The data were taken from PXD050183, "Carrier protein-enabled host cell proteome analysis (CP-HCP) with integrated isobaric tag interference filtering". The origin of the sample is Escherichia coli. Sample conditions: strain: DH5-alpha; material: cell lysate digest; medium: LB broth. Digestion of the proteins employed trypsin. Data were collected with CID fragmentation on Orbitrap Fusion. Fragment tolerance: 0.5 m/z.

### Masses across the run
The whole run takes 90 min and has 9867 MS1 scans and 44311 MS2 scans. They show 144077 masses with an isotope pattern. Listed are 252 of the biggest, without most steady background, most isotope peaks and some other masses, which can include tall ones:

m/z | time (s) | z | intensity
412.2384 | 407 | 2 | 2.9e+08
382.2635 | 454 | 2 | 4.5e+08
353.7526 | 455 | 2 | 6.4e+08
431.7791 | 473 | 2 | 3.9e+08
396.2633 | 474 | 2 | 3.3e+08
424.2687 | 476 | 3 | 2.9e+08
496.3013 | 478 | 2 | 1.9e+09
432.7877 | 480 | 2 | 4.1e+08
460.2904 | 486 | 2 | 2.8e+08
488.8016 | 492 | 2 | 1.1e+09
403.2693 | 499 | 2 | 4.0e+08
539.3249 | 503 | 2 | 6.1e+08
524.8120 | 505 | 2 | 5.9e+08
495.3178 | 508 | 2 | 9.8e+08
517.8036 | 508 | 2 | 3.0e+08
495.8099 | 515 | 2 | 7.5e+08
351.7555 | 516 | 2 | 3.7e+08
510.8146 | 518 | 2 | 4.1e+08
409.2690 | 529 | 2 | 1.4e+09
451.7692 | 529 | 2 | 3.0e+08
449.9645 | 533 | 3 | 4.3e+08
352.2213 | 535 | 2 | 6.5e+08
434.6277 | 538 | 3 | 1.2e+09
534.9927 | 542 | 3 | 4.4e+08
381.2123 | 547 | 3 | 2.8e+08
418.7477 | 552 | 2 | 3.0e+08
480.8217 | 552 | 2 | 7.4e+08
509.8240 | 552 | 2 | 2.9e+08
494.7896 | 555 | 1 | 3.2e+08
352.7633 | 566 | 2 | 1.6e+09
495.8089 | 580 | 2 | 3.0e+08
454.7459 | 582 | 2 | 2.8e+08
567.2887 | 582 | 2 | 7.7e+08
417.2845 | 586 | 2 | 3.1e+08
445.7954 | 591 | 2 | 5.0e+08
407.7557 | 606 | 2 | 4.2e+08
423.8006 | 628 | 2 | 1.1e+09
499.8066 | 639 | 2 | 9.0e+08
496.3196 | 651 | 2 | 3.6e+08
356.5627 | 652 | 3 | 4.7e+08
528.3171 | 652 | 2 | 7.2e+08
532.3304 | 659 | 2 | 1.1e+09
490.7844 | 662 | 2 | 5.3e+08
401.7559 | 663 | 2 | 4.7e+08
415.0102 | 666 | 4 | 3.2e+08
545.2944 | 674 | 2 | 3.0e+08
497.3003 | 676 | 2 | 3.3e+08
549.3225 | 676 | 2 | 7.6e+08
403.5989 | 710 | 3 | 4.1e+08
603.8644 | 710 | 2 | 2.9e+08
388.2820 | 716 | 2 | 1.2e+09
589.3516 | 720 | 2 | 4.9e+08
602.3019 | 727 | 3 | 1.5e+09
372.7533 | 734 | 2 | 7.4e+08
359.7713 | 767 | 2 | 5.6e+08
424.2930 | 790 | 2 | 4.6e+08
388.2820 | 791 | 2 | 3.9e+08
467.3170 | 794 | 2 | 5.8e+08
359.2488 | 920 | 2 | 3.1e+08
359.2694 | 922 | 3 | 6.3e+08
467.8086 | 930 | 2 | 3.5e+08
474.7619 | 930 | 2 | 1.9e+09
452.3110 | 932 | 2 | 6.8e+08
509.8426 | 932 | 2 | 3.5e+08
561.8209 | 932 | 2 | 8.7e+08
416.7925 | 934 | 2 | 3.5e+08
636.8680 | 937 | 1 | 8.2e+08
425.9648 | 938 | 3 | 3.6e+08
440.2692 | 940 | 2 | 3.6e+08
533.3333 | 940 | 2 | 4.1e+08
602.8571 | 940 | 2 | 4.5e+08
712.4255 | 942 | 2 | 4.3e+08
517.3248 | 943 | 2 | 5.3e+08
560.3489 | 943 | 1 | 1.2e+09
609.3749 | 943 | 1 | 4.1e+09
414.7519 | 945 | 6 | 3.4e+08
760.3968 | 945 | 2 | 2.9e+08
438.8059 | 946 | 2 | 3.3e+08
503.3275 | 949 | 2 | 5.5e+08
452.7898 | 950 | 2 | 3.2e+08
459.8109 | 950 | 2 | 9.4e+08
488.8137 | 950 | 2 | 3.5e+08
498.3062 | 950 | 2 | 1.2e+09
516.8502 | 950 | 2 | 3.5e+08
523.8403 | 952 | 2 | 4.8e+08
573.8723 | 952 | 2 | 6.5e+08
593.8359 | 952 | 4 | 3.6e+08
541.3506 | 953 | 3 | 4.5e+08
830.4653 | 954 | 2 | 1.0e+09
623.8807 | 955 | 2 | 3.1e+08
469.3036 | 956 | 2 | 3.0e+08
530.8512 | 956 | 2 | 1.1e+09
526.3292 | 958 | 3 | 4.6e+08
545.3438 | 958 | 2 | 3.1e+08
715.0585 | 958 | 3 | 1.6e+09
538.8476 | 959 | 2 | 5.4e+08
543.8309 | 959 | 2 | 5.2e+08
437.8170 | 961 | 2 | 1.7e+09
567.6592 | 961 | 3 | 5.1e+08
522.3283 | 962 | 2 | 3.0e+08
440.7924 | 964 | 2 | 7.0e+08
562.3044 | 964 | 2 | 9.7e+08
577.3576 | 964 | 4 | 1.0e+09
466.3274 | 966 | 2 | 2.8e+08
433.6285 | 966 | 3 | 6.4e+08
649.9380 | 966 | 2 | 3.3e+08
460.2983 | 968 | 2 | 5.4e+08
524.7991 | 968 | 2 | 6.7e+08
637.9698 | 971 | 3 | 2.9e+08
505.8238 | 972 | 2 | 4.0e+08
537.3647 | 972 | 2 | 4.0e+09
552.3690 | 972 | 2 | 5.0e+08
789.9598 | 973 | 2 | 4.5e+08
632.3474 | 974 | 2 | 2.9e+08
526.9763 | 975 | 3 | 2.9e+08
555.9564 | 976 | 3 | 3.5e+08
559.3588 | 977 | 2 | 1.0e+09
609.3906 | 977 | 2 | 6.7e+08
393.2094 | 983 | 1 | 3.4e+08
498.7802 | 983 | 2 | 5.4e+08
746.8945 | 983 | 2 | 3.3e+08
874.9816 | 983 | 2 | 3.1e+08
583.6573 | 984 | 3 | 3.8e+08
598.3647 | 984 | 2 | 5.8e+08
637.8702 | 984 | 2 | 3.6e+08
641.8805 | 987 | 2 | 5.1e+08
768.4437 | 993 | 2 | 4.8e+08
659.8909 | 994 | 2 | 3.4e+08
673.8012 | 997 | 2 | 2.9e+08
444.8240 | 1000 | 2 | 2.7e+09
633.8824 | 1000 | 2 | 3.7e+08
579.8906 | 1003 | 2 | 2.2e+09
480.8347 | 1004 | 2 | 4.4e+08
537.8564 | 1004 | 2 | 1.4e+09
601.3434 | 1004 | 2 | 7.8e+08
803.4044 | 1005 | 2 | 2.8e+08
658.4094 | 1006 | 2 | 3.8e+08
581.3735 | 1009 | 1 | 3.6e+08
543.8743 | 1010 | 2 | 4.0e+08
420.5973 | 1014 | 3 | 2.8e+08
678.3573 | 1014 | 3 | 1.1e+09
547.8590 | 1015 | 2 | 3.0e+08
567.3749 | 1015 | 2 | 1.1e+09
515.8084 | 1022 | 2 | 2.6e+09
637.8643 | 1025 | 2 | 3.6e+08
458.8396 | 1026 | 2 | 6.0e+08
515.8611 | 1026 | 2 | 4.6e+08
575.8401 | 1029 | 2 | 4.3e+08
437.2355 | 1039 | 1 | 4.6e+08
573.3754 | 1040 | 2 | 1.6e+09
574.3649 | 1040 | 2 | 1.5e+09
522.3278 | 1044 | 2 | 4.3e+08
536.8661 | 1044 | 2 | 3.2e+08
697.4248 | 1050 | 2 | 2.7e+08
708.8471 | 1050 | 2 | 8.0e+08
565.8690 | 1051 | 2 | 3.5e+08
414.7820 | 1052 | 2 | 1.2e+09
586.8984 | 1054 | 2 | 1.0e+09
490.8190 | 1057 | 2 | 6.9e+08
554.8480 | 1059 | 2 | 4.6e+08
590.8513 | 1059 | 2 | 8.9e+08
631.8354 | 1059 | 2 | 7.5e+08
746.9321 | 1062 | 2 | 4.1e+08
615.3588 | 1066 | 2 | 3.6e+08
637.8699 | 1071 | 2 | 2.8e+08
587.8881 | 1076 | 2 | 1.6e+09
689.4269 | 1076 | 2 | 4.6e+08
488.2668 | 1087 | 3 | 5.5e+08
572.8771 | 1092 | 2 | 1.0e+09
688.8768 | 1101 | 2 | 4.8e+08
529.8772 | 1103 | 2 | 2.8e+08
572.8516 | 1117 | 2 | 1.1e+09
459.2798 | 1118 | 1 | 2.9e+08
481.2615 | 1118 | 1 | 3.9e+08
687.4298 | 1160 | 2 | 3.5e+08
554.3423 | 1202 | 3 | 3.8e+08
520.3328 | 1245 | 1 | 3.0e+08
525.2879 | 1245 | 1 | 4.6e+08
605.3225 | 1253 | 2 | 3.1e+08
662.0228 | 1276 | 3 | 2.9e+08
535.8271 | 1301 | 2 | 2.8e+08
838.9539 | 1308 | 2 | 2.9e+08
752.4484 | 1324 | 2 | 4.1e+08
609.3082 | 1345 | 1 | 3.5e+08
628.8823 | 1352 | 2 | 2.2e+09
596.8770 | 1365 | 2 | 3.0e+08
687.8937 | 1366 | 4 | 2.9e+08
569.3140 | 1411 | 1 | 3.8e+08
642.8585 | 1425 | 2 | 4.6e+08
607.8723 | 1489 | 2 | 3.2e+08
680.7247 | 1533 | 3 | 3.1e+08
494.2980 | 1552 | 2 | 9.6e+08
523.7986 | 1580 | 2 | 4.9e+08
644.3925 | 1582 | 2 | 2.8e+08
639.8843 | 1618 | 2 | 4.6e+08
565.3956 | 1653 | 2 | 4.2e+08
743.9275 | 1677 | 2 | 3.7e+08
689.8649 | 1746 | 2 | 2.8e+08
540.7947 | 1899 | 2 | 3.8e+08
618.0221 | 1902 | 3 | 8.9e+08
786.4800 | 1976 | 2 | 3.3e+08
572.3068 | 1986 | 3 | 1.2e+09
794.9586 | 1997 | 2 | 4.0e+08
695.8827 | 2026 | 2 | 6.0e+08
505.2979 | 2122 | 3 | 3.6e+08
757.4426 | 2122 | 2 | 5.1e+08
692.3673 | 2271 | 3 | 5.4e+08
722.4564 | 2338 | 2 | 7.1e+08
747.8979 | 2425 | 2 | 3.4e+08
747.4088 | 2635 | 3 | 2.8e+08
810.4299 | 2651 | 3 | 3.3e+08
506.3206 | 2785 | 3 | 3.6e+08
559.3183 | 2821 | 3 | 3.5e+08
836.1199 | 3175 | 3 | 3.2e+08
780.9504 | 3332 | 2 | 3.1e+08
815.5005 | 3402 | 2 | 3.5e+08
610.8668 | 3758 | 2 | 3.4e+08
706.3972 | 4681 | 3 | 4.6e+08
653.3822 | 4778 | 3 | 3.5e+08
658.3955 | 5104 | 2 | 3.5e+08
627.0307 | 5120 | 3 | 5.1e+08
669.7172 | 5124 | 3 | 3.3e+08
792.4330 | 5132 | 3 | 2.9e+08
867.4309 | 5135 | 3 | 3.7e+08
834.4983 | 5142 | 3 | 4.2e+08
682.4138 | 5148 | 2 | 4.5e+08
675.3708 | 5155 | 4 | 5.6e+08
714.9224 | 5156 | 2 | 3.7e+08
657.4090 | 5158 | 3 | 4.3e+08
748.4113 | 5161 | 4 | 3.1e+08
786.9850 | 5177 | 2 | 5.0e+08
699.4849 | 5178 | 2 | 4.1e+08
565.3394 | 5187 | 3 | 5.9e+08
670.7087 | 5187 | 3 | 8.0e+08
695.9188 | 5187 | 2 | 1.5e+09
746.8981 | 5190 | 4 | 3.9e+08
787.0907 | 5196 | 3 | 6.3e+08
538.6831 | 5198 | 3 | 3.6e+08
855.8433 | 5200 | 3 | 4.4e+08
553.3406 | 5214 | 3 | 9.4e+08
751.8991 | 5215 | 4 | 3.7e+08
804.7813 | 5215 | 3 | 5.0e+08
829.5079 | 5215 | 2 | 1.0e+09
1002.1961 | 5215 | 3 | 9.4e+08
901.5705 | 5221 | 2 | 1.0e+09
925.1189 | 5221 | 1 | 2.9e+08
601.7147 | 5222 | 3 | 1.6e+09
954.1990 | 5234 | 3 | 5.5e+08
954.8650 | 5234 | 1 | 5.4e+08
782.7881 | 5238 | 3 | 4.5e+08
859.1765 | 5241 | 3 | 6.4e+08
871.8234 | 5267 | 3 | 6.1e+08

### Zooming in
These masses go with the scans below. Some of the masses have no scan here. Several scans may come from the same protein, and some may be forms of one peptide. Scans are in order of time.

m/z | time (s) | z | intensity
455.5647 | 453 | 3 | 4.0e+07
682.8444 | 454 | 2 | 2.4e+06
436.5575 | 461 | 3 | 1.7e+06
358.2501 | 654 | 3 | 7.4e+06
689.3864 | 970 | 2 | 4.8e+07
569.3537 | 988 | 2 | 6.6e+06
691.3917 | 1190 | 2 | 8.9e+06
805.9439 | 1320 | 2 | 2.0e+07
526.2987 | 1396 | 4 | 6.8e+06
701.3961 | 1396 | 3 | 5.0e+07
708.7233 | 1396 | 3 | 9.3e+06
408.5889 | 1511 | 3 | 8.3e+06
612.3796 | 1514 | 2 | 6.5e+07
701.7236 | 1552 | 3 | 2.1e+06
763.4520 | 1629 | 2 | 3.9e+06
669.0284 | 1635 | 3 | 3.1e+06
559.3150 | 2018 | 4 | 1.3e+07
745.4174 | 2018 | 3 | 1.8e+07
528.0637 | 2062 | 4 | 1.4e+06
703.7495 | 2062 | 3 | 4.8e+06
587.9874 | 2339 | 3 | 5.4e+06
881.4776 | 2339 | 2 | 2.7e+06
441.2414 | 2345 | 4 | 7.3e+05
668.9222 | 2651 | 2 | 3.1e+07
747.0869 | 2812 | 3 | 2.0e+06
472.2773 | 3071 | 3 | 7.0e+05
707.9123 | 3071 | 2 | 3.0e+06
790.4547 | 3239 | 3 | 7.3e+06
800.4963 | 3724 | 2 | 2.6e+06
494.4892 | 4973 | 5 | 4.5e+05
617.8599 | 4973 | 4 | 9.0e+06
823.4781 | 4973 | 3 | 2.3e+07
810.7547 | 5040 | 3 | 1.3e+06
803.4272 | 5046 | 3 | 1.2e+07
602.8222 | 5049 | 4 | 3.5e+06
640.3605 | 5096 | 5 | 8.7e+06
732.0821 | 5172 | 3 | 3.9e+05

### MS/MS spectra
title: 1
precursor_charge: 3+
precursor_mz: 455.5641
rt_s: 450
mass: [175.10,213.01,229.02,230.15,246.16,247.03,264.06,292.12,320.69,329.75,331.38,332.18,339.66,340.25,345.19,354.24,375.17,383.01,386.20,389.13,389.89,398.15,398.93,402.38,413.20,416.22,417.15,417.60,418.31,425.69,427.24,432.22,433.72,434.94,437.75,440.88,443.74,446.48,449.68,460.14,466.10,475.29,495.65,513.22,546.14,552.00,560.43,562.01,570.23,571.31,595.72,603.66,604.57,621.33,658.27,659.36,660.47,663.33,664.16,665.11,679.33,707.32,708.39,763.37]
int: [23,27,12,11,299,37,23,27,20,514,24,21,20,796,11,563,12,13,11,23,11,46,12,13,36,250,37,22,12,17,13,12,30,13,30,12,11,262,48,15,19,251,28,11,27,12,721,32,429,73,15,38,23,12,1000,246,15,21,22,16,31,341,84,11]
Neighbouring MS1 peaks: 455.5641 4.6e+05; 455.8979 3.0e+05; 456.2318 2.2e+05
What each peak is: 175.10 = y1+; 246.16 = y2+; 329.75 = y6++; 354.24 = b5++; 416.22 = b2+; 417.15 = b2+ M+1; 475.29 = y9++; 495.65 = b8++; 560.43 = b9++; 570.23 = b4+; 571.31 = b4+ M+1; 658.27 = y6+; 659.36 = y6+ M+1; 707.32 = b5+; 708.39 = b5+ M+1
Sequence: (tmt)-GEPGHPDAEAR
Confidence: 0.99

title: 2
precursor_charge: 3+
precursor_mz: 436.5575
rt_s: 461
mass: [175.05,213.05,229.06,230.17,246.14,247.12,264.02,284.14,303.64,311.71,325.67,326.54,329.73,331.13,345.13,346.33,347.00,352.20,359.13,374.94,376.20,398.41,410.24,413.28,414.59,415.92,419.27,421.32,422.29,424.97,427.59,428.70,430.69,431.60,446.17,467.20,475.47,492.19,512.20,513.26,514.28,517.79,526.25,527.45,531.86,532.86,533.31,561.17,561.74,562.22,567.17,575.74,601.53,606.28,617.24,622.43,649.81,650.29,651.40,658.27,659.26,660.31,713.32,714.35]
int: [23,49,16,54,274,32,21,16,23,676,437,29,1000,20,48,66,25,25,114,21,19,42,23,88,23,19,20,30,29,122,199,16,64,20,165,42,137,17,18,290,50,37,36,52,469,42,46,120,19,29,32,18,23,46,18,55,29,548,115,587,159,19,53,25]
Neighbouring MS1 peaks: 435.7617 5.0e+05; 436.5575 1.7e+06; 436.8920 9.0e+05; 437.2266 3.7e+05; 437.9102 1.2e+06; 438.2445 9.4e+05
Compared with scan 1, the neutral mass is about 57.02 Da lighter. The peaks in common include that scan's y1+, y2+, y6+, y6++ and y9++. Moved by the same mass, divided by the ion's charge: that scan's b2+ to 359.13 (b1+ here), b4+ to 513.26 (b3+ here), b5+ to 650.29 (b4+ here), b5++ to 325.67 (b4++ here), b9++ to 531.86 (b8++ here).
What each peak is: 175.05 = y1+; 246.14 = y2+; 325.67 = b4++; 329.73 = y6++; 359.13 = b1+; 446.17 = y4+; 475.47 = y9++; 513.26 = b3+; 514.28 = b3+ M+1; 531.86 = b8++; 561.17 = y5+; 650.29 = b4+; 651.40 = b4+ M+1; 658.27 = y6+; 659.26 = y6+ M+1
Sequence: (tmt)-EPGHPDAEAR
Confidence: 0.99

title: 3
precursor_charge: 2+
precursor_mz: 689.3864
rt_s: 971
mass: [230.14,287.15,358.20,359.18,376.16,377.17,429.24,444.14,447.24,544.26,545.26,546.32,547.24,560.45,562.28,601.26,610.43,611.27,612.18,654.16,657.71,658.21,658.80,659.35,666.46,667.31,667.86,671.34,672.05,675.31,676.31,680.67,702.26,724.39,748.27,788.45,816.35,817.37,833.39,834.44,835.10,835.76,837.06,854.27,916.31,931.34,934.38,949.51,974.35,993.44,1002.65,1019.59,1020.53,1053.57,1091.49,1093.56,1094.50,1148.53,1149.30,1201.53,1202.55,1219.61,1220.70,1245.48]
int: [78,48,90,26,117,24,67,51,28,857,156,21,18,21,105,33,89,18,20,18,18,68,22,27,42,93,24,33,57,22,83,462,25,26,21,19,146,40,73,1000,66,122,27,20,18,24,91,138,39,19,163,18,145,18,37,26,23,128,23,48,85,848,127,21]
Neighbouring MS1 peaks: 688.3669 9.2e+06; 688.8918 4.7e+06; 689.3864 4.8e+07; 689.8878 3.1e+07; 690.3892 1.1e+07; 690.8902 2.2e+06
What each peak is: 287.15 = b1+; 358.20 = b2+; 376.16 = y1+; 377.17 = y1+ M+1; 429.24 = b3+; 544.26 = b4+; 562.28 = y2+; 601.26 = b5+; 676.31 = y3+; 680.67 = parent-H2O++; 702.26 = b6+; 816.35 = b7+; 834.44 = y5+; 949.51 = y6+; 1020.53 = y7+; 1091.49 = y8+
Sequence: (tmt)-GAADGTNWK(tmt)
Confidence: 0.99

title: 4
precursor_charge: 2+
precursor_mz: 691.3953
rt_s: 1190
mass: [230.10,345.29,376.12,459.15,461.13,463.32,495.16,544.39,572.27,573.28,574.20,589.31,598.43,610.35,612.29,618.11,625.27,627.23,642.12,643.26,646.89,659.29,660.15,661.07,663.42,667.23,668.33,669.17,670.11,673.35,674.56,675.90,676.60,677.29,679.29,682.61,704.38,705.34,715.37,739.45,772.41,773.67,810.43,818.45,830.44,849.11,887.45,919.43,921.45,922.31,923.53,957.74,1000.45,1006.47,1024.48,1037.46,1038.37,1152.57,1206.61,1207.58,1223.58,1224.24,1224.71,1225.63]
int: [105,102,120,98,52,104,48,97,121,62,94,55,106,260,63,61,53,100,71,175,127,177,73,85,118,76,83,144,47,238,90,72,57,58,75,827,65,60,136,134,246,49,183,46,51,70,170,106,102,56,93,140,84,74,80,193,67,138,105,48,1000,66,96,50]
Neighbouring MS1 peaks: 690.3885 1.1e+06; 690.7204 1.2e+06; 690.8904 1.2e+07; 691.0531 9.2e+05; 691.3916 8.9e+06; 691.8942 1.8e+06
What each peak is: 345.29 = b1+; 376.12 = y1+; 459.15 = b2+; 463.32 = y2+; 544.39 = a3+; 572.27 = b3+; 610.35 = y3+; 625.27 = b4-H2O+; 643.26 = b4+; 682.61 = parent-H2O++; 739.45 = y4+; 772.41 = b5+; 810.43 = y5+; 919.43 = b6+; 923.53 = y6+; 1006.47 = b7+; 1037.46 = y7+; 1038.37 = y7+ M+1
Sequence: (tmt)-DNLAEFSK(tmt)
Confidence: 0.99

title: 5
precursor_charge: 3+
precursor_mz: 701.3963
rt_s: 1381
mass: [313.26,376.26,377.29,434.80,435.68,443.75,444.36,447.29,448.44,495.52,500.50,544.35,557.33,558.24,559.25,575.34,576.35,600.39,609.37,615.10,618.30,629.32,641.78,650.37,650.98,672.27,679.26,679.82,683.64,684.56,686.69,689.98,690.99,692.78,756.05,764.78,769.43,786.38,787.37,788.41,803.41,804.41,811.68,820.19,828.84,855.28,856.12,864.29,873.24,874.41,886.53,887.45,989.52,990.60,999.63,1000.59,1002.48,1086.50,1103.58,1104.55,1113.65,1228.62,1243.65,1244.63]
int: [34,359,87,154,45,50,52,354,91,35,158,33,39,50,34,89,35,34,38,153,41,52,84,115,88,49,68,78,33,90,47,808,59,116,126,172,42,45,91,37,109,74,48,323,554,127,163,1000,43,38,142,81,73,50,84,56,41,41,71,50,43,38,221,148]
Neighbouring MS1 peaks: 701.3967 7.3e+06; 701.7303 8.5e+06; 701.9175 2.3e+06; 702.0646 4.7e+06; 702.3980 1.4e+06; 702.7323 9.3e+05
What each peak is: 376.26 = y1+; 377.29 = y1+ M+1; 434.80 = b8-H2O++; 443.75 = b8++; 447.29 = y2+; 448.44 = y2+ M+1; 500.50 = b9++; 575.34 = y3+; 576.35 = y3+ M+1; 615.10 = b11++; 629.32 = b5+; 650.37 = b12++; 769.43 = b7-H2O+; 786.38 = y5-NH3+; 787.37 = b7+; 788.41 = b7+ M+1; 803.41 = y5+; 828.84 = b15++; 856.12 = y15-H2O++; 864.29 = b16++; 886.53 = b8+; 887.45 = b8+ M+1; 989.52 = y7+; 990.60 = y7+ M+1; 999.63 = b9+; 1000.59 = b9+ M+1; 1086.50 = y8-NH3+; 1103.58 = y8+; 1104.55 = y8+ M+1; 1113.65 = b10+; 1228.62 = b11+
Sequence: (tmt)-SGALAGTVLNDANNQAK(tmt)
Confidence: 0.99

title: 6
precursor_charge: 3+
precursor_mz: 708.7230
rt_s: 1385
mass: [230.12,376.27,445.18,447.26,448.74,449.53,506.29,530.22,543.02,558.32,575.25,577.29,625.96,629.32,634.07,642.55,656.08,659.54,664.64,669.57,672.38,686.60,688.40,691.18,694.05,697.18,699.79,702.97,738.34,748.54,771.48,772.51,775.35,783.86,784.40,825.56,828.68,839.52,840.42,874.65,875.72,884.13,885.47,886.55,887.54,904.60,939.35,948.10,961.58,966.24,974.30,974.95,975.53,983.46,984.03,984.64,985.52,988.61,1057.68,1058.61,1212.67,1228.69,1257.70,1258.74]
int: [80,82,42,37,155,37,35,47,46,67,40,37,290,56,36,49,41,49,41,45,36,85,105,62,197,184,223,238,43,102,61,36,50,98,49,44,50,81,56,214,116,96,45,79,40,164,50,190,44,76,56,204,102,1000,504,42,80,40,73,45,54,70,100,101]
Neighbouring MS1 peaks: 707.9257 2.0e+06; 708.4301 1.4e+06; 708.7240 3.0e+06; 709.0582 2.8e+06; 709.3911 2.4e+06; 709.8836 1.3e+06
What each peak is: none made
Sequence: not identified

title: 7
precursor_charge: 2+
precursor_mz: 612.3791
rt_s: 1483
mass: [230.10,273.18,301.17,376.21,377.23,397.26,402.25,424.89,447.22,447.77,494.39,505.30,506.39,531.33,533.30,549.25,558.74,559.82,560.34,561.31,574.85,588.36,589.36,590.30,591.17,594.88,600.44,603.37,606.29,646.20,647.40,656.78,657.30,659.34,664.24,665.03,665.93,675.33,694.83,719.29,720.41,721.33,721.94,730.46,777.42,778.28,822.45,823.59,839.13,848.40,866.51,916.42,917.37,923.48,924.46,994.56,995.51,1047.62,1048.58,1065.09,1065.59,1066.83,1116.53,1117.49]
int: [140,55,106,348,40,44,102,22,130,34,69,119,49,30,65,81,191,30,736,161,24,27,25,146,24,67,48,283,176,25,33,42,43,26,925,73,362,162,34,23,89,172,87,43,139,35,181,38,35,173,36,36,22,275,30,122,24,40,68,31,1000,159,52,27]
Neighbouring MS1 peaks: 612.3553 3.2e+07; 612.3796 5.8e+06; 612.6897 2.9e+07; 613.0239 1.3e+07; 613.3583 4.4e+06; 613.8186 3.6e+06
What each peak is: 273.18 = a1+; 301.17 = b1+; 376.21 = y1+; 377.23 = y1+ M+1; 402.25 = b2+; 447.22 = y2+; 531.33 = b3-H2O+; 549.25 = b3+; 560.34 = y3+; 561.31 = y3+ M+1; 603.37 = parent-H2O++; 646.20 = b4-H2O+; 657.30 = y4-H2O+; 664.24 = b4+; 675.33 = y4+; 777.42 = b5+; 778.28 = b5+ M+1; 822.45 = y5+; 823.59 = y5+ M+1; 848.40 = b6+; 923.48 = y6+; 924.46 = y6+ M+1
Sequence: (tmt)-ATFDLAK(tmt)
Confidence: 0.99

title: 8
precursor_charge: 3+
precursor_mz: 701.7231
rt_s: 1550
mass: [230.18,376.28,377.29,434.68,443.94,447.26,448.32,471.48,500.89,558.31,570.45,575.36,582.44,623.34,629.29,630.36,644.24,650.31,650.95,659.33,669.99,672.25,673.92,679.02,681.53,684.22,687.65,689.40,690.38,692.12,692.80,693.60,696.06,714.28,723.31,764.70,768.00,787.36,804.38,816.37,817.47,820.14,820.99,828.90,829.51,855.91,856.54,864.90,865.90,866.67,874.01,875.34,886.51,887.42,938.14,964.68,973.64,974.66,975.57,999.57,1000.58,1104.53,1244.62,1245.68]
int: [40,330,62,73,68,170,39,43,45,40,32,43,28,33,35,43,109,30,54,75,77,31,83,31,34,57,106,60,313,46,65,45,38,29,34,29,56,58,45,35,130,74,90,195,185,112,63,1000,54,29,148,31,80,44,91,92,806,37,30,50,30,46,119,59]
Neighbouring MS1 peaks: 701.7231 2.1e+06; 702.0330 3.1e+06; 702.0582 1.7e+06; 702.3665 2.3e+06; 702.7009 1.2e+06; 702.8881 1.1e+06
What each peak is: 376.28 = y1+; 377.29 = y1+ M+1; 443.94 = b8++; 447.26 = y2+; 448.32 = y2+ M+1; 575.36 = y3+; 629.29 = b5+; 689.40 = y4+; 804.38 = y5+; 820.99 = y14-H2O++; 828.90 = b15++; 855.91 = b16-H2O++ or b16-NH3++; 864.90 = b16++; 875.34 = y6+; 886.51 = b8+; 887.42 = b8+ M+1; 999.57 = b9+; 1000.58 = b9+ M+1; 1104.53 = y8+
Sequence: (tmt)-SGALAGTVLNDAN(deam)NQAK(tmt)
Confidence: 0.45
Runners-up: (tmt)-SGALAGTVLNDANN(deam)QAK(tmt) [0.45]; (tmt)-SGALAGTVLN(deam)DANNQAK(tmt) [0.05]

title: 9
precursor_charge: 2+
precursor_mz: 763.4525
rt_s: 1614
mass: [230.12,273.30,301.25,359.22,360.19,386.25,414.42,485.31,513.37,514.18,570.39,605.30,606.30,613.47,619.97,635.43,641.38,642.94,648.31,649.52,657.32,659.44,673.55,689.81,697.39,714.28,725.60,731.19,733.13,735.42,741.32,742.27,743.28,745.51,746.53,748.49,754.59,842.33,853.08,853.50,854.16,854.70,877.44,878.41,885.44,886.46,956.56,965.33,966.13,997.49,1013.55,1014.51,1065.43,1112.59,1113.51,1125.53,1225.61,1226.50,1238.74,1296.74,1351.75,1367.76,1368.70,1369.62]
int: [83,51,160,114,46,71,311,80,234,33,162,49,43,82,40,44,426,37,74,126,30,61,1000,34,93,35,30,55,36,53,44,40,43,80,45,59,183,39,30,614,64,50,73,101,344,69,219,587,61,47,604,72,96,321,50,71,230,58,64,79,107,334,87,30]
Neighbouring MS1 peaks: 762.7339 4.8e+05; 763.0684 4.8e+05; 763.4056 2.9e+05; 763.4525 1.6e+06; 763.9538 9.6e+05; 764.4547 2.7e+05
What each peak is: 273.30 = a1+; 301.25 = b1+; 414.42 = b2+; 485.31 = a3+; 513.37 = b3+; 514.18 = b3+ M+1; 570.39 = b4+; 613.47 = a5+ or y12++; 641.38 = b5+; 673.55 = y6+; 754.59 = parent-H2O++; 853.50 = b7+; 885.44 = y8+; 886.46 = y8+ M+1; 956.56 = y9+; 997.49 = b9+; 1013.55 = y10+; 1014.51 = y10+ M+1; 1112.59 = y11+; 1113.51 = y11+ M+1; 1125.53 = b10+; 1225.61 = y12+; 1226.50 = y12+ M+1; 1238.74 = b11+; 1351.75 = b12+
Sequence: (tmt)-ALVGAPDGSQIIR
Confidence: 0.99

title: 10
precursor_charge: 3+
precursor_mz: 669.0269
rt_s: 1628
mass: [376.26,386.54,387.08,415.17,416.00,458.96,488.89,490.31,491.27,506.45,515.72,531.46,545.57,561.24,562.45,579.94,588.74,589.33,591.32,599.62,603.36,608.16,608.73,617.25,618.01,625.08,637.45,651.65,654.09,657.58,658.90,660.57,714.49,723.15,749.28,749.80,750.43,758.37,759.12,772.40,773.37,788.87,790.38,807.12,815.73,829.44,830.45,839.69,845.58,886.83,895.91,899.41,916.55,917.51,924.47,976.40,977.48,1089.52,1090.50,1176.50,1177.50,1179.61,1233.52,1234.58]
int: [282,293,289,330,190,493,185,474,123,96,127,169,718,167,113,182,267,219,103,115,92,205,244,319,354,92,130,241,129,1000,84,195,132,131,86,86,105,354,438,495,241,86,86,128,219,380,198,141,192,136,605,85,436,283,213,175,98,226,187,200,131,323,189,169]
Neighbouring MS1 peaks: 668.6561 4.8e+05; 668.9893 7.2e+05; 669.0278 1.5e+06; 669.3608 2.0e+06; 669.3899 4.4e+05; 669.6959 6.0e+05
What each peak is: 376.26 = y1+; 415.17 = y6++; 458.96 = y7++; 488.89 = b6++; 490.31 = y2+; 491.27 = y2+ M+1; 545.57 = b7++; 561.24 = y3+; 579.94 = b8-H2O++; 588.74 = b8++; 617.25 = b9++; 723.15 = b11++; 758.37 = b12++; 772.40 = y5+; 790.38 = b5+; 815.73 = b13++; 829.44 = y6+; 830.45 = y6+ M+1; 916.55 = y7+; 917.51 = y7+ M+1; 976.40 = b6+; 977.48 = b6+ M+1; 1089.52 = b7+; 1090.50 = b7+ M+1; 1176.50 = b8+; 1177.50 = b8+ M+1; 1233.52 = b9+; 1234.58 = b9+ M+1
Sequence: DK(tmt)MDAWLSGPNANK(tmt)
Confidence: 0.99

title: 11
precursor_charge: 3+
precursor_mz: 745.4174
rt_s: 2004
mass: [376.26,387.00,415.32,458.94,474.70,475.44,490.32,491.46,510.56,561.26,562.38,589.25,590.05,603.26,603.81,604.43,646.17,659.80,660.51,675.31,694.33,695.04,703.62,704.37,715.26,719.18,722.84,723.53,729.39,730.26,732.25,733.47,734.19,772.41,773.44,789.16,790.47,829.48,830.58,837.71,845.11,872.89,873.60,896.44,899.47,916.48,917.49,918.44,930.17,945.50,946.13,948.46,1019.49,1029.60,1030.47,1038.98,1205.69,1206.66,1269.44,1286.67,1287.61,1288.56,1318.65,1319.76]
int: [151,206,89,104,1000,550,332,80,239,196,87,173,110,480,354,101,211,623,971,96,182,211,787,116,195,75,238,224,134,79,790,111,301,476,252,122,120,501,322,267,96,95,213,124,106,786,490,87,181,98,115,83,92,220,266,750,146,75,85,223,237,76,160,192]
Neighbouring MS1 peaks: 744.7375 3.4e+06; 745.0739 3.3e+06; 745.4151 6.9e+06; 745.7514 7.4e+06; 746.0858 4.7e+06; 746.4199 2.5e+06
Compared with scan 10, this peptide measures about 229.17 Da heavier. Shared peaks include scan 10's y1+, y2+, y3+, y5+, y6+, y6++, y7+ and y7++. Moved by the same mass, divided by the ion's charge: scan 10's b5+ to 1019.49, b6+ to 1205.69, b6++ to 603.26, b7+ to 1318.65, b7++ to 659.80.
What each peak is: 376.26 = y1+; 415.32 = y6++; 458.94 = y7++; 474.70 = b4++; 490.32 = y2+; 491.46 = y2+ M+1; 510.56 = b5++; 561.26 = y3+; 562.38 = y3+ M+1; 603.26 = b6++; 659.80 = b7++; 675.31 = y4+; 694.33 = b8-H2O++; 703.62 = b8++; 722.84 = b9-H2O++; 732.25 = b9++; 772.41 = y5+; 773.44 = y5+ M+1; 829.48 = y6+; 830.58 = y6+ M+1; 837.71 = b11++; 872.89 = b12++; 899.47 = y7-NH3+; 916.48 = y7+; 917.49 = y7+ M+1; 930.17 = b13++; 945.50 = y13++; 948.46 = b4+; 1019.49 = b5+; 1029.60 = y8+; 1205.69 = b6+; 1206.66 = b6+ M+1; 1286.67 = y10+; 1318.65 = b7+
Sequence: (tmt)-DK(tmt)MDAWLSGPNANK(tmt)
Confidence: 0.99

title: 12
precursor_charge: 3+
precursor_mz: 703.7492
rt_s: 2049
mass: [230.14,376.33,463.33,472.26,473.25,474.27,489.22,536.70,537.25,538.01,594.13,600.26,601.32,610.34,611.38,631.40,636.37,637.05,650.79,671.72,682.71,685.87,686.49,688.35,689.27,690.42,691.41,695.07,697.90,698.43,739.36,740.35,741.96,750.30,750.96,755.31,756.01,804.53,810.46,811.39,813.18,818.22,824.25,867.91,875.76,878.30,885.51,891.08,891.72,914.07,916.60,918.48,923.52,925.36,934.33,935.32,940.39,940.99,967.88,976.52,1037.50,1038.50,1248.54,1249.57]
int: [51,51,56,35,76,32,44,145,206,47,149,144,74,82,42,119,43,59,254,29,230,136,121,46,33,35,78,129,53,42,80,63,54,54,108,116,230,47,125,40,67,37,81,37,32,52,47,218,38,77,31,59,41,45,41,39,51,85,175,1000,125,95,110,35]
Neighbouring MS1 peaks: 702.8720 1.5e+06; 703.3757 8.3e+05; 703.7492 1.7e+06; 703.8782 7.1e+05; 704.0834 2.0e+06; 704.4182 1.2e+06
Against scan 4, the neutral mass is about 727.45 Da heavier. Shared peaks include scan 4's y1+, y2+, y3+, y4+, y5+, y6+ and y7+.
What each peak is: 376.33 = y1+; 463.33 = y2+; 537.25 = b6++; 594.13 = b7++; 600.26 = b4+; 601.32 = b4+ M+1; 610.34 = y3+; 611.38 = y3+ M+1; 650.79 = b8++; 685.87 = b9++; 739.36 = y4+; 750.30 = b10++; 755.31 = y9++; 810.46 = y5+; 811.39 = y5+ M+1; 824.25 = b11++; 891.08 = y12++; 923.52 = y6+; 1037.50 = y7+; 1038.50 = y7+ M+1
Sequence: (tmt)-VGVDK(tmt)DNLAEFSK(tmt)
Confidence: 0.99

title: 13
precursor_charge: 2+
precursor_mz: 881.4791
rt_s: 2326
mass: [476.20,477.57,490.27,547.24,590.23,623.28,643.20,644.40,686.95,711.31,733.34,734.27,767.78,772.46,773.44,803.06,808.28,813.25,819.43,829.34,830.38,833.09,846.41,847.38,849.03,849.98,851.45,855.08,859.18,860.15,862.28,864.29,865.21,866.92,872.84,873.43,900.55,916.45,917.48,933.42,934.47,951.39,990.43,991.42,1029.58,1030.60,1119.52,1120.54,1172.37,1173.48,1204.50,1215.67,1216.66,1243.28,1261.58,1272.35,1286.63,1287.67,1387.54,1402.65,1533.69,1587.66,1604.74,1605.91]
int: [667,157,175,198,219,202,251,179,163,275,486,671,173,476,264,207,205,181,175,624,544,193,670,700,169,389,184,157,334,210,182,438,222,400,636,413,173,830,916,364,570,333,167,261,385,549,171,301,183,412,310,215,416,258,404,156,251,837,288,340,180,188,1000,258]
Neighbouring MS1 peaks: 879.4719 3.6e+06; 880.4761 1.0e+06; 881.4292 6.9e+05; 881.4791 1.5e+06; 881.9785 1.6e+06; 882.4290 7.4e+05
Compared with scan 10, the neutral mass is about 243.12 Da lighter. Shared peaks include that scan's y2+, y5+, y6+ and y7+. Shifted by that mass: scan 10's b5+ to 547.24 (b3+ here), b6+ to 733.34 (b4+ here), b7+ to 846.41 (b5+ here), b8+ to 933.42 (b6+ here), b9+ to 990.43 (b7+ here).
What each peak is: 476.20 = b2+; 490.27 = y2+; 547.24 = b3+; 733.34 = b4+; 772.46 = y5+; 773.44 = y5+ M+1; 829.34 = y6+; 846.41 = b5+; 873.43 = parent-NH3++; 916.45 = y7+; 933.42 = b6+; 990.43 = b7+; 1029.58 = y8+; 1215.67 = y9+; 1286.63 = y10+
Sequence: (tmt)-MDAWLSGPNANK(tmt)
Confidence: 0.99

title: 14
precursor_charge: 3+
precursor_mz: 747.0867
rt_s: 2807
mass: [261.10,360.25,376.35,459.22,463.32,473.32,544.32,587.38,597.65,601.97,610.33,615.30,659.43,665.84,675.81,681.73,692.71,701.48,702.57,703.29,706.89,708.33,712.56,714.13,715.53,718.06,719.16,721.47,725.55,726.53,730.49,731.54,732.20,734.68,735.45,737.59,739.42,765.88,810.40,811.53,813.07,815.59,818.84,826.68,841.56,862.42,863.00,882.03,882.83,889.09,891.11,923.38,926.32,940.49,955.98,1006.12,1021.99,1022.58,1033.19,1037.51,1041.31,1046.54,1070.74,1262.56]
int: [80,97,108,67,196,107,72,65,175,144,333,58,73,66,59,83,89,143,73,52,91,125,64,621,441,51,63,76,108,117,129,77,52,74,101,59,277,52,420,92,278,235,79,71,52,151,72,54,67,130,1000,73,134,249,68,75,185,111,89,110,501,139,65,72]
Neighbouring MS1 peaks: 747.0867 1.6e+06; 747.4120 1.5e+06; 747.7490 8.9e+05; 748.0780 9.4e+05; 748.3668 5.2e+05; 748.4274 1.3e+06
Against scan 12, the neutral mass is about 130.01 Da heavier. Recurring here: that scan's y1+, y2+, y3+, y4+, y5+, y7+ and y12++. Shifted by that mass, divided by the ion's charge: that scan's b4+ to 730.49 (b7+ here), b6++ to 601.97 (b9++ here), b8++ to 715.53 (b11++ here), b10++ to 815.59 (b13++ here), b11++ to 889.09 (b14++ here).
What each peak is: 360.25 = b3+; 376.35 = y1+; 459.22 = b4+; 463.32 = y2+; 544.32 = b8++; 587.38 = a6+; 601.97 = b9++; 610.33 = y3+; 615.30 = b6+; 681.73 = y14+++; 706.89 = b11-NH3++ or b11-H2O++; 714.13 = y15+++; 715.53 = b11++; 721.47 = y4-H2O+; 730.49 = b7+; 731.54 = b7+ M+1; 739.42 = y4+; 810.40 = y5+; 811.53 = y5+ M+1; 813.07 = y10++; 815.59 = b13++; 862.42 = y11++; 882.03 = y12-H2O++; 889.09 = b14++; 891.11 = y12++; 940.49 = y13++; 1021.99 = y14++; 1037.51 = y7+
Sequence: VPYVGVDK(tmt)DNLAEFSK(tmt)
Confidence: 0.99

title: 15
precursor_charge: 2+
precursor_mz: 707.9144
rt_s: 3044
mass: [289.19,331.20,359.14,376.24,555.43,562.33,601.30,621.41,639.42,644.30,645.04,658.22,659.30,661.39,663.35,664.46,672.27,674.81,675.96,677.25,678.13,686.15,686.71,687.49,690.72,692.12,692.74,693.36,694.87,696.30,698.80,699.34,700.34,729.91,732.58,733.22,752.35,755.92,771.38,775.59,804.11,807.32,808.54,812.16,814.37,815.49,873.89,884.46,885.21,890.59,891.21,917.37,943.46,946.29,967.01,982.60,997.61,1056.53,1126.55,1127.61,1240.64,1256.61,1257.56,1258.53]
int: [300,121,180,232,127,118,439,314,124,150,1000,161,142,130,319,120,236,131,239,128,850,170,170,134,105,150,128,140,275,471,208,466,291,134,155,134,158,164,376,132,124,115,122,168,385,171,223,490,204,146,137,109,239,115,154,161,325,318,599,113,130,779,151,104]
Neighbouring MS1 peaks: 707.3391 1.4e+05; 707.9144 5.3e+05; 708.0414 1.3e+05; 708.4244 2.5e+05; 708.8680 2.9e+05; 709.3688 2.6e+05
What each peak is: 289.19 = y2+; 331.20 = a1+; 359.14 = b1+; 601.30 = b3+; 644.30 = y5+; 672.27 = a4+; 698.80 = parent-H2O++; 700.34 = b4+; 771.38 = b5+; 814.37 = y7+; 815.49 = y7+ M+1; 884.46 = b6+; 943.46 = y8+; 997.61 = b7+; 1056.53 = y9+; 1126.55 = b8+; 1127.61 = b8+ M+1; 1240.64 = b9+
Sequence: (tmt)-ELEVALLENR
Confidence: 0.99

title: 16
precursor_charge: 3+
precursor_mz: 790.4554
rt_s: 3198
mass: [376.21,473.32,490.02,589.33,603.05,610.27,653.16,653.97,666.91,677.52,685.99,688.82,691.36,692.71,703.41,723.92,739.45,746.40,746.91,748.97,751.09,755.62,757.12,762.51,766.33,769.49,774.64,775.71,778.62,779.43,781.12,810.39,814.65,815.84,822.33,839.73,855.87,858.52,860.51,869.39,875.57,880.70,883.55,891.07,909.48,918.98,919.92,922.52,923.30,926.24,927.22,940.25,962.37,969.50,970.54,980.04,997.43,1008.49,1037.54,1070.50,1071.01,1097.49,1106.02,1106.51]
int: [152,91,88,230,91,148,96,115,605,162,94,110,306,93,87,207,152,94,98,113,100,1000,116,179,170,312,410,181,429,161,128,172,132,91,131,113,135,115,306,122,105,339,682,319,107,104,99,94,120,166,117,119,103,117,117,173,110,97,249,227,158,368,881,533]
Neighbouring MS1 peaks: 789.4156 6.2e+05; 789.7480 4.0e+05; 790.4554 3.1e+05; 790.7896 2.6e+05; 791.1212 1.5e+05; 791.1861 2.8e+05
Relative to scan 14, this peptide measures about 130.11 Da heavier. Recurring here: that scan's y1+, y3+, y4+, y5+, y7+ and y12++. Moved by the same mass, divided by the ion's charge: scan 14's b4+ to 589.33 (b3+ here), b7+ to 860.51 (b6+ here), b9++ to 666.91 (b8++ here), b13++ to 880.70 (b12++ here).
What each peak is: 376.21 = y1+; 589.33 = b3+; 610.27 = y3+; 666.91 = b8++; 723.92 = b9++; 739.45 = y4+; 755.62 = y9++; 810.39 = y5+; 860.51 = b6+; 880.70 = b12++; 891.07 = y12++; 997.43 = b14++; 1037.54 = y7+
Sequence: (tmt)-PYVGVDK(tmt)DNLAEFSK(tmt)
Confidence: 0.99

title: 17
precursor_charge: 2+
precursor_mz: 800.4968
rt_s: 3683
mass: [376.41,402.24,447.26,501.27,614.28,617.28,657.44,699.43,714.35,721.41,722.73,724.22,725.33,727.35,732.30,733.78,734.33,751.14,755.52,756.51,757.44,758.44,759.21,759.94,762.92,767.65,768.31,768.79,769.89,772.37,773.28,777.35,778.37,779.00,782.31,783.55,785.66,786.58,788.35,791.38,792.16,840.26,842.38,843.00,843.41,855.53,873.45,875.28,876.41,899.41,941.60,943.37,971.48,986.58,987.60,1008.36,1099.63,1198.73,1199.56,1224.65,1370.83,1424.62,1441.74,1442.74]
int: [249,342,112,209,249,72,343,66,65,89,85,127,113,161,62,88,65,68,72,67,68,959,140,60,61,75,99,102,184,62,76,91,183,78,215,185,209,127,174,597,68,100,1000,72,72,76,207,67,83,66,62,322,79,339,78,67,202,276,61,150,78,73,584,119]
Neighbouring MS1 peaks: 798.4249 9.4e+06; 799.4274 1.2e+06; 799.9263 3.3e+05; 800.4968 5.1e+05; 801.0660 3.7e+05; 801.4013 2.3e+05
What each peak is: 376.41 = y1+; 402.24 = b2+; 447.26 = y2+; 501.27 = b3+; 614.28 = b4+; 657.44 = y4+; 699.43 = a5+; 727.35 = b5+; 758.44 = y5+; 791.38 = parent-H2O++; 842.38 = b6+; 855.53 = y6-H2O+; 873.45 = y6+; 943.37 = b7+; 986.58 = y7+; 987.60 = y7+ M+1; 1099.63 = y8+; 1198.73 = y9+; 1199.56 = y9+ M+1; 1224.65 = b10+
Sequence: (tmt)-GDVILDTPLAK(tmt)
Confidence: 0.99

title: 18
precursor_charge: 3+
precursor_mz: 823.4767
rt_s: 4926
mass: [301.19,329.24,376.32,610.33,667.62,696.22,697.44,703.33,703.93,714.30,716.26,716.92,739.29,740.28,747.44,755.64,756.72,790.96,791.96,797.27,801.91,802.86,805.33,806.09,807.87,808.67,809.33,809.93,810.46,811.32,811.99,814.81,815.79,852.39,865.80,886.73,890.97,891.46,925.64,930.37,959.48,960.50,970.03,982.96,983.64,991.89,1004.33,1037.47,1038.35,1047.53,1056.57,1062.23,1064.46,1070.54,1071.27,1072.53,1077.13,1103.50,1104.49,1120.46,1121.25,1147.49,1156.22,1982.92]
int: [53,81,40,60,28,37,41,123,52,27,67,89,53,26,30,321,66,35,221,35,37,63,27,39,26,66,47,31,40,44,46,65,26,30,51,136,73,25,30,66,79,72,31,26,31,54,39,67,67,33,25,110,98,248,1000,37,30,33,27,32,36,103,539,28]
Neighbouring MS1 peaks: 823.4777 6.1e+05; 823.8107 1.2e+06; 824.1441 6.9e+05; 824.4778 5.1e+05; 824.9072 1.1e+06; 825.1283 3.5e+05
Against scan 14, this peptide measures about 229.17 Da heavier. The peaks in common include scan 14's y1+, y3+, y4+, y7+ and y12++. Shifted by that mass: scan 14's b7+ to 959.48.
What each peak is: 301.19 = a1+; 329.24 = b1+; 376.32 = y1+; 610.33 = y3+; 739.29 = y4+; 740.28 = y4+ M+1; 755.64 = y9++; 865.80 = b12++; 890.97 = y12++; 959.48 = b7+; 1037.47 = y7+; 1070.54 = y15++
Sequence: (tmt)-VPYVGVDK(tmt)DNLAEFSK(tmt)
Confidence: 0.99

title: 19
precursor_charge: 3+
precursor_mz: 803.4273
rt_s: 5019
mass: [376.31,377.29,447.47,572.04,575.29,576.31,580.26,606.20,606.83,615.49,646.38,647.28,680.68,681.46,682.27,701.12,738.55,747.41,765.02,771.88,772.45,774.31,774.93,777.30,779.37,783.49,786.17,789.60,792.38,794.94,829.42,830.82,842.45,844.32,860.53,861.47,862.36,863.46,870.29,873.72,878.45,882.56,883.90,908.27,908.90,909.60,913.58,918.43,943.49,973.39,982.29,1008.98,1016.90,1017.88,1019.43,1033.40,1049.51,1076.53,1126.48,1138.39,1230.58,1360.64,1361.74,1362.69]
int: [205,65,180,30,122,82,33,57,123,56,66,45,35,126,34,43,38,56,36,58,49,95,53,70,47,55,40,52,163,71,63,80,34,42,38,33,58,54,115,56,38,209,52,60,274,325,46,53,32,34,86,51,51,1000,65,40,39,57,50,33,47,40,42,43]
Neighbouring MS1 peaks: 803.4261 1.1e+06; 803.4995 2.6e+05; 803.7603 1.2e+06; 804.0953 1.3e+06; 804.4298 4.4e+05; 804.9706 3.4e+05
What each peak is: 376.31 = y1+; 377.29 = y1+ M+1; 447.47 = y2+; 575.29 = y3+; 606.83 = b9-H2O++ or b9-NH3++; 615.49 = b9++; 646.38 = y4+; 747.41 = y5+; 774.31 = b11++; 829.42 = b5+; 862.36 = y6+; 908.90 = b14-H2O++ or b14-NH3++; 1360.64 = b10+; 1361.74 = b10+ M+1
Sequence: (tmt)-TEQLQLDTAMWDTAQAK(tmt)
Confidence: 0.90

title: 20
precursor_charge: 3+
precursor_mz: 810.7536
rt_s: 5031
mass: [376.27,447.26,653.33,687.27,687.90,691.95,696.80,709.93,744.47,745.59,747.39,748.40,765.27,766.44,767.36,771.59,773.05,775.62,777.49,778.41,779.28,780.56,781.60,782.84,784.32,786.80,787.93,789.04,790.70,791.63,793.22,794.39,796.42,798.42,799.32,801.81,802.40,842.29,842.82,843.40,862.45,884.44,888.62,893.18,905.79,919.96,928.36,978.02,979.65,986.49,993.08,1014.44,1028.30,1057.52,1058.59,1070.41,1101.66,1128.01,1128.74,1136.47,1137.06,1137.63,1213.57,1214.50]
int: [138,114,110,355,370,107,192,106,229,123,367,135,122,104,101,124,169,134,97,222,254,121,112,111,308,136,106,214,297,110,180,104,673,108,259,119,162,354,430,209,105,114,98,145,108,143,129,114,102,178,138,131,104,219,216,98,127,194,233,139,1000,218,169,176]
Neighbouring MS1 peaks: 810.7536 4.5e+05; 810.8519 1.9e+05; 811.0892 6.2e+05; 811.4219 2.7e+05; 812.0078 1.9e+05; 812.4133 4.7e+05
What each peak is: 376.27 = y1+; 447.26 = y2+; 687.27 = y10++; 747.39 = y5+; 748.40 = y5+ M+1; 842.82 = b12++; 884.44 = y6+; 893.18 = b13++; 928.36 = b14++; 1028.30 = b16++; 1057.52 = b7+; 1070.41 = y7+
Sequence: (tmt)-TEQLQLDTAMWDTAQAK(tmt) + a sodium ion in place of a proton (+21.982 Da) (site open)
Confidence: 0.40

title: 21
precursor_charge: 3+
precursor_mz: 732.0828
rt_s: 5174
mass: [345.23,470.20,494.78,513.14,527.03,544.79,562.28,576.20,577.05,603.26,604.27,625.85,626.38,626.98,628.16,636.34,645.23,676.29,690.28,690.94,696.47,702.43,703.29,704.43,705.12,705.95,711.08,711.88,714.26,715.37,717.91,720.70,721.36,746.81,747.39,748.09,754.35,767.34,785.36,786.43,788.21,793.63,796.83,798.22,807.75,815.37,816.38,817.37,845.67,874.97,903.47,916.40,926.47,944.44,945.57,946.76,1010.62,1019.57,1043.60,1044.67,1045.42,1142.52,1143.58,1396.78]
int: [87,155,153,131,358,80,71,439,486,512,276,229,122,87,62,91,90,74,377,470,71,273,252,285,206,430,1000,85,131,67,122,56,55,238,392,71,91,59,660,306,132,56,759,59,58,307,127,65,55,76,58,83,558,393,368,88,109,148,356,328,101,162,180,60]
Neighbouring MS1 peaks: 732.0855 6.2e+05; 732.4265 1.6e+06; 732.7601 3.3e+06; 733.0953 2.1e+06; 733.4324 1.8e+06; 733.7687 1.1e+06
What each peak is: 470.20 = b7++; 527.03 = b8++; 576.20 = b9++; 603.26 = y5+; 625.85 = b10++; 690.28 = b11++; 696.47 = y13-H2O++; 702.43 = y6+; 747.39 = b12++; 767.34 = b5-H2O+; 785.36 = b5+; 786.43 = b5+ M+1; 796.83 = b13++; 815.37 = y7+; 816.38 = y7+ M+1; 926.47 = y17++; 944.44 = y8+; 1010.62 = b17++; 1043.60 = y9+; 1142.52 = y10+
Sequence: (tmt)-LM(ox)ASHPGLVVELVPMVTR
Confidence: 0.99

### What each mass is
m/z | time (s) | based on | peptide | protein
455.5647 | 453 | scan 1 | (tmt)-GEPGHPDAEAR | mglB
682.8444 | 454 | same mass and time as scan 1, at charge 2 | (tmt)-GEPGHPDAEAR | mglB
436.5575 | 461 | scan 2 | (tmt)-EPGHPDAEAR | mglB
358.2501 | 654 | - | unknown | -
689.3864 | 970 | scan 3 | (tmt)-GAADGTNWK(tmt) | mglB
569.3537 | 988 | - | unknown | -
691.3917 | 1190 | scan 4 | (tmt)-DNLAEFSK(tmt) | mglB
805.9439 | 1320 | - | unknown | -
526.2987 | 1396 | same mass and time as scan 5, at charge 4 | (tmt)-SGALAGTVLNDANNQAK(tmt) | mglB
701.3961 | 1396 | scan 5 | (tmt)-SGALAGTVLNDANNQAK(tmt) | mglB
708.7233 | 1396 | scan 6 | unknown | -
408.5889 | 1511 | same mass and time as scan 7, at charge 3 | (tmt)-ATFDLAK(tmt) | mglB
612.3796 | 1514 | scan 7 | (tmt)-ATFDLAK(tmt) | mglB
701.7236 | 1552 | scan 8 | (tmt)-SGALAGTVLNDAN(deam)NQAK(tmt) (site uncertain) | mglB
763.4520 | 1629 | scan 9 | (tmt)-ALVGAPDGSQIIR | hemC
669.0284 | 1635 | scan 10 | DK(tmt)MDAWLSGPNANK(tmt) | mglB
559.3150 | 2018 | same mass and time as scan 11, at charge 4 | (tmt)-DK(tmt)MDAWLSGPNANK(tmt) | mglB
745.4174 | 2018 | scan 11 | (tmt)-DK(tmt)MDAWLSGPNANK(tmt) | mglB
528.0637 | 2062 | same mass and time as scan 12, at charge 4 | (tmt)-VGVDK(tmt)DNLAEFSK(tmt) | mglB
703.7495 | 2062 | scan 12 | (tmt)-VGVDK(tmt)DNLAEFSK(tmt) | mglB
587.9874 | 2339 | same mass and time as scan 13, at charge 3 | (tmt)-MDAWLSGPNANK(tmt) | mglB
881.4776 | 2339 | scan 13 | (tmt)-MDAWLSGPNANK(tmt) | mglB
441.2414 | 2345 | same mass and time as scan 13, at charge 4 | (tmt)-MDAWLSGPNANK(tmt) | mglB
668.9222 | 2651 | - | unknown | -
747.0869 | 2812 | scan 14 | VPYVGVDK(tmt)DNLAEFSK(tmt) | mglB
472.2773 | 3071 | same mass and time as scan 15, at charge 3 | (tmt)-ELEVALLENR | hemC
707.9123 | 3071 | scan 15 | (tmt)-ELEVALLENR | hemC
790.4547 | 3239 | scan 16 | (tmt)-PYVGVDK(tmt)DNLAEFSK(tmt) | mglB
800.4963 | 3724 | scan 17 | (tmt)-GDVILDTPLAK(tmt) | hemC
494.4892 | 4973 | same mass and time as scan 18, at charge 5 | (tmt)-VPYVGVDK(tmt)DNLAEFSK(tmt) | mglB
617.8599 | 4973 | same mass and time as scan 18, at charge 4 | (tmt)-VPYVGVDK(tmt)DNLAEFSK(tmt) | mglB
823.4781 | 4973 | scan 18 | (tmt)-VPYVGVDK(tmt)DNLAEFSK(tmt) | mglB
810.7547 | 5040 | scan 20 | (tmt)-TEQLQLDTAMWDTAQAK(tmt) + a sodium ion in place of a proton (+21.982 Da) (site open) (only a guess) | mglB, if the peptide is right
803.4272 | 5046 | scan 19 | (tmt)-TEQLQLDTAMWDTAQAK(tmt) | mglB
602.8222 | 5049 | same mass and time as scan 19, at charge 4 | (tmt)-TEQLQLDTAMWDTAQAK(tmt) | mglB
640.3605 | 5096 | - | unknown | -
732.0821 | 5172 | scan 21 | (tmt)-LM(ox)ASHPGLVVELVPMVTR | hemC

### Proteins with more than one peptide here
- Scans 1, 2, 3, 4, 5, 7, 8, 10, 11, 12, 13, 14, 16, 18 and 19: 12 peptides of D-galactose/methyl-galactoside binding periplasmic protein MglB (mglB, P0AEE5). These scans cover residues 171-181, 196-226, 270-293, 300-308 and 316-331 of its 332 residues. Scan 20 may belong here too.
- Scans 9, 15, 17 and 21: 4 peptides of Porphobilinogen deaminase (hemC, Q8XAP3). These scans cover residues 27-55, 65-74 and 261-273 of its 313 residues.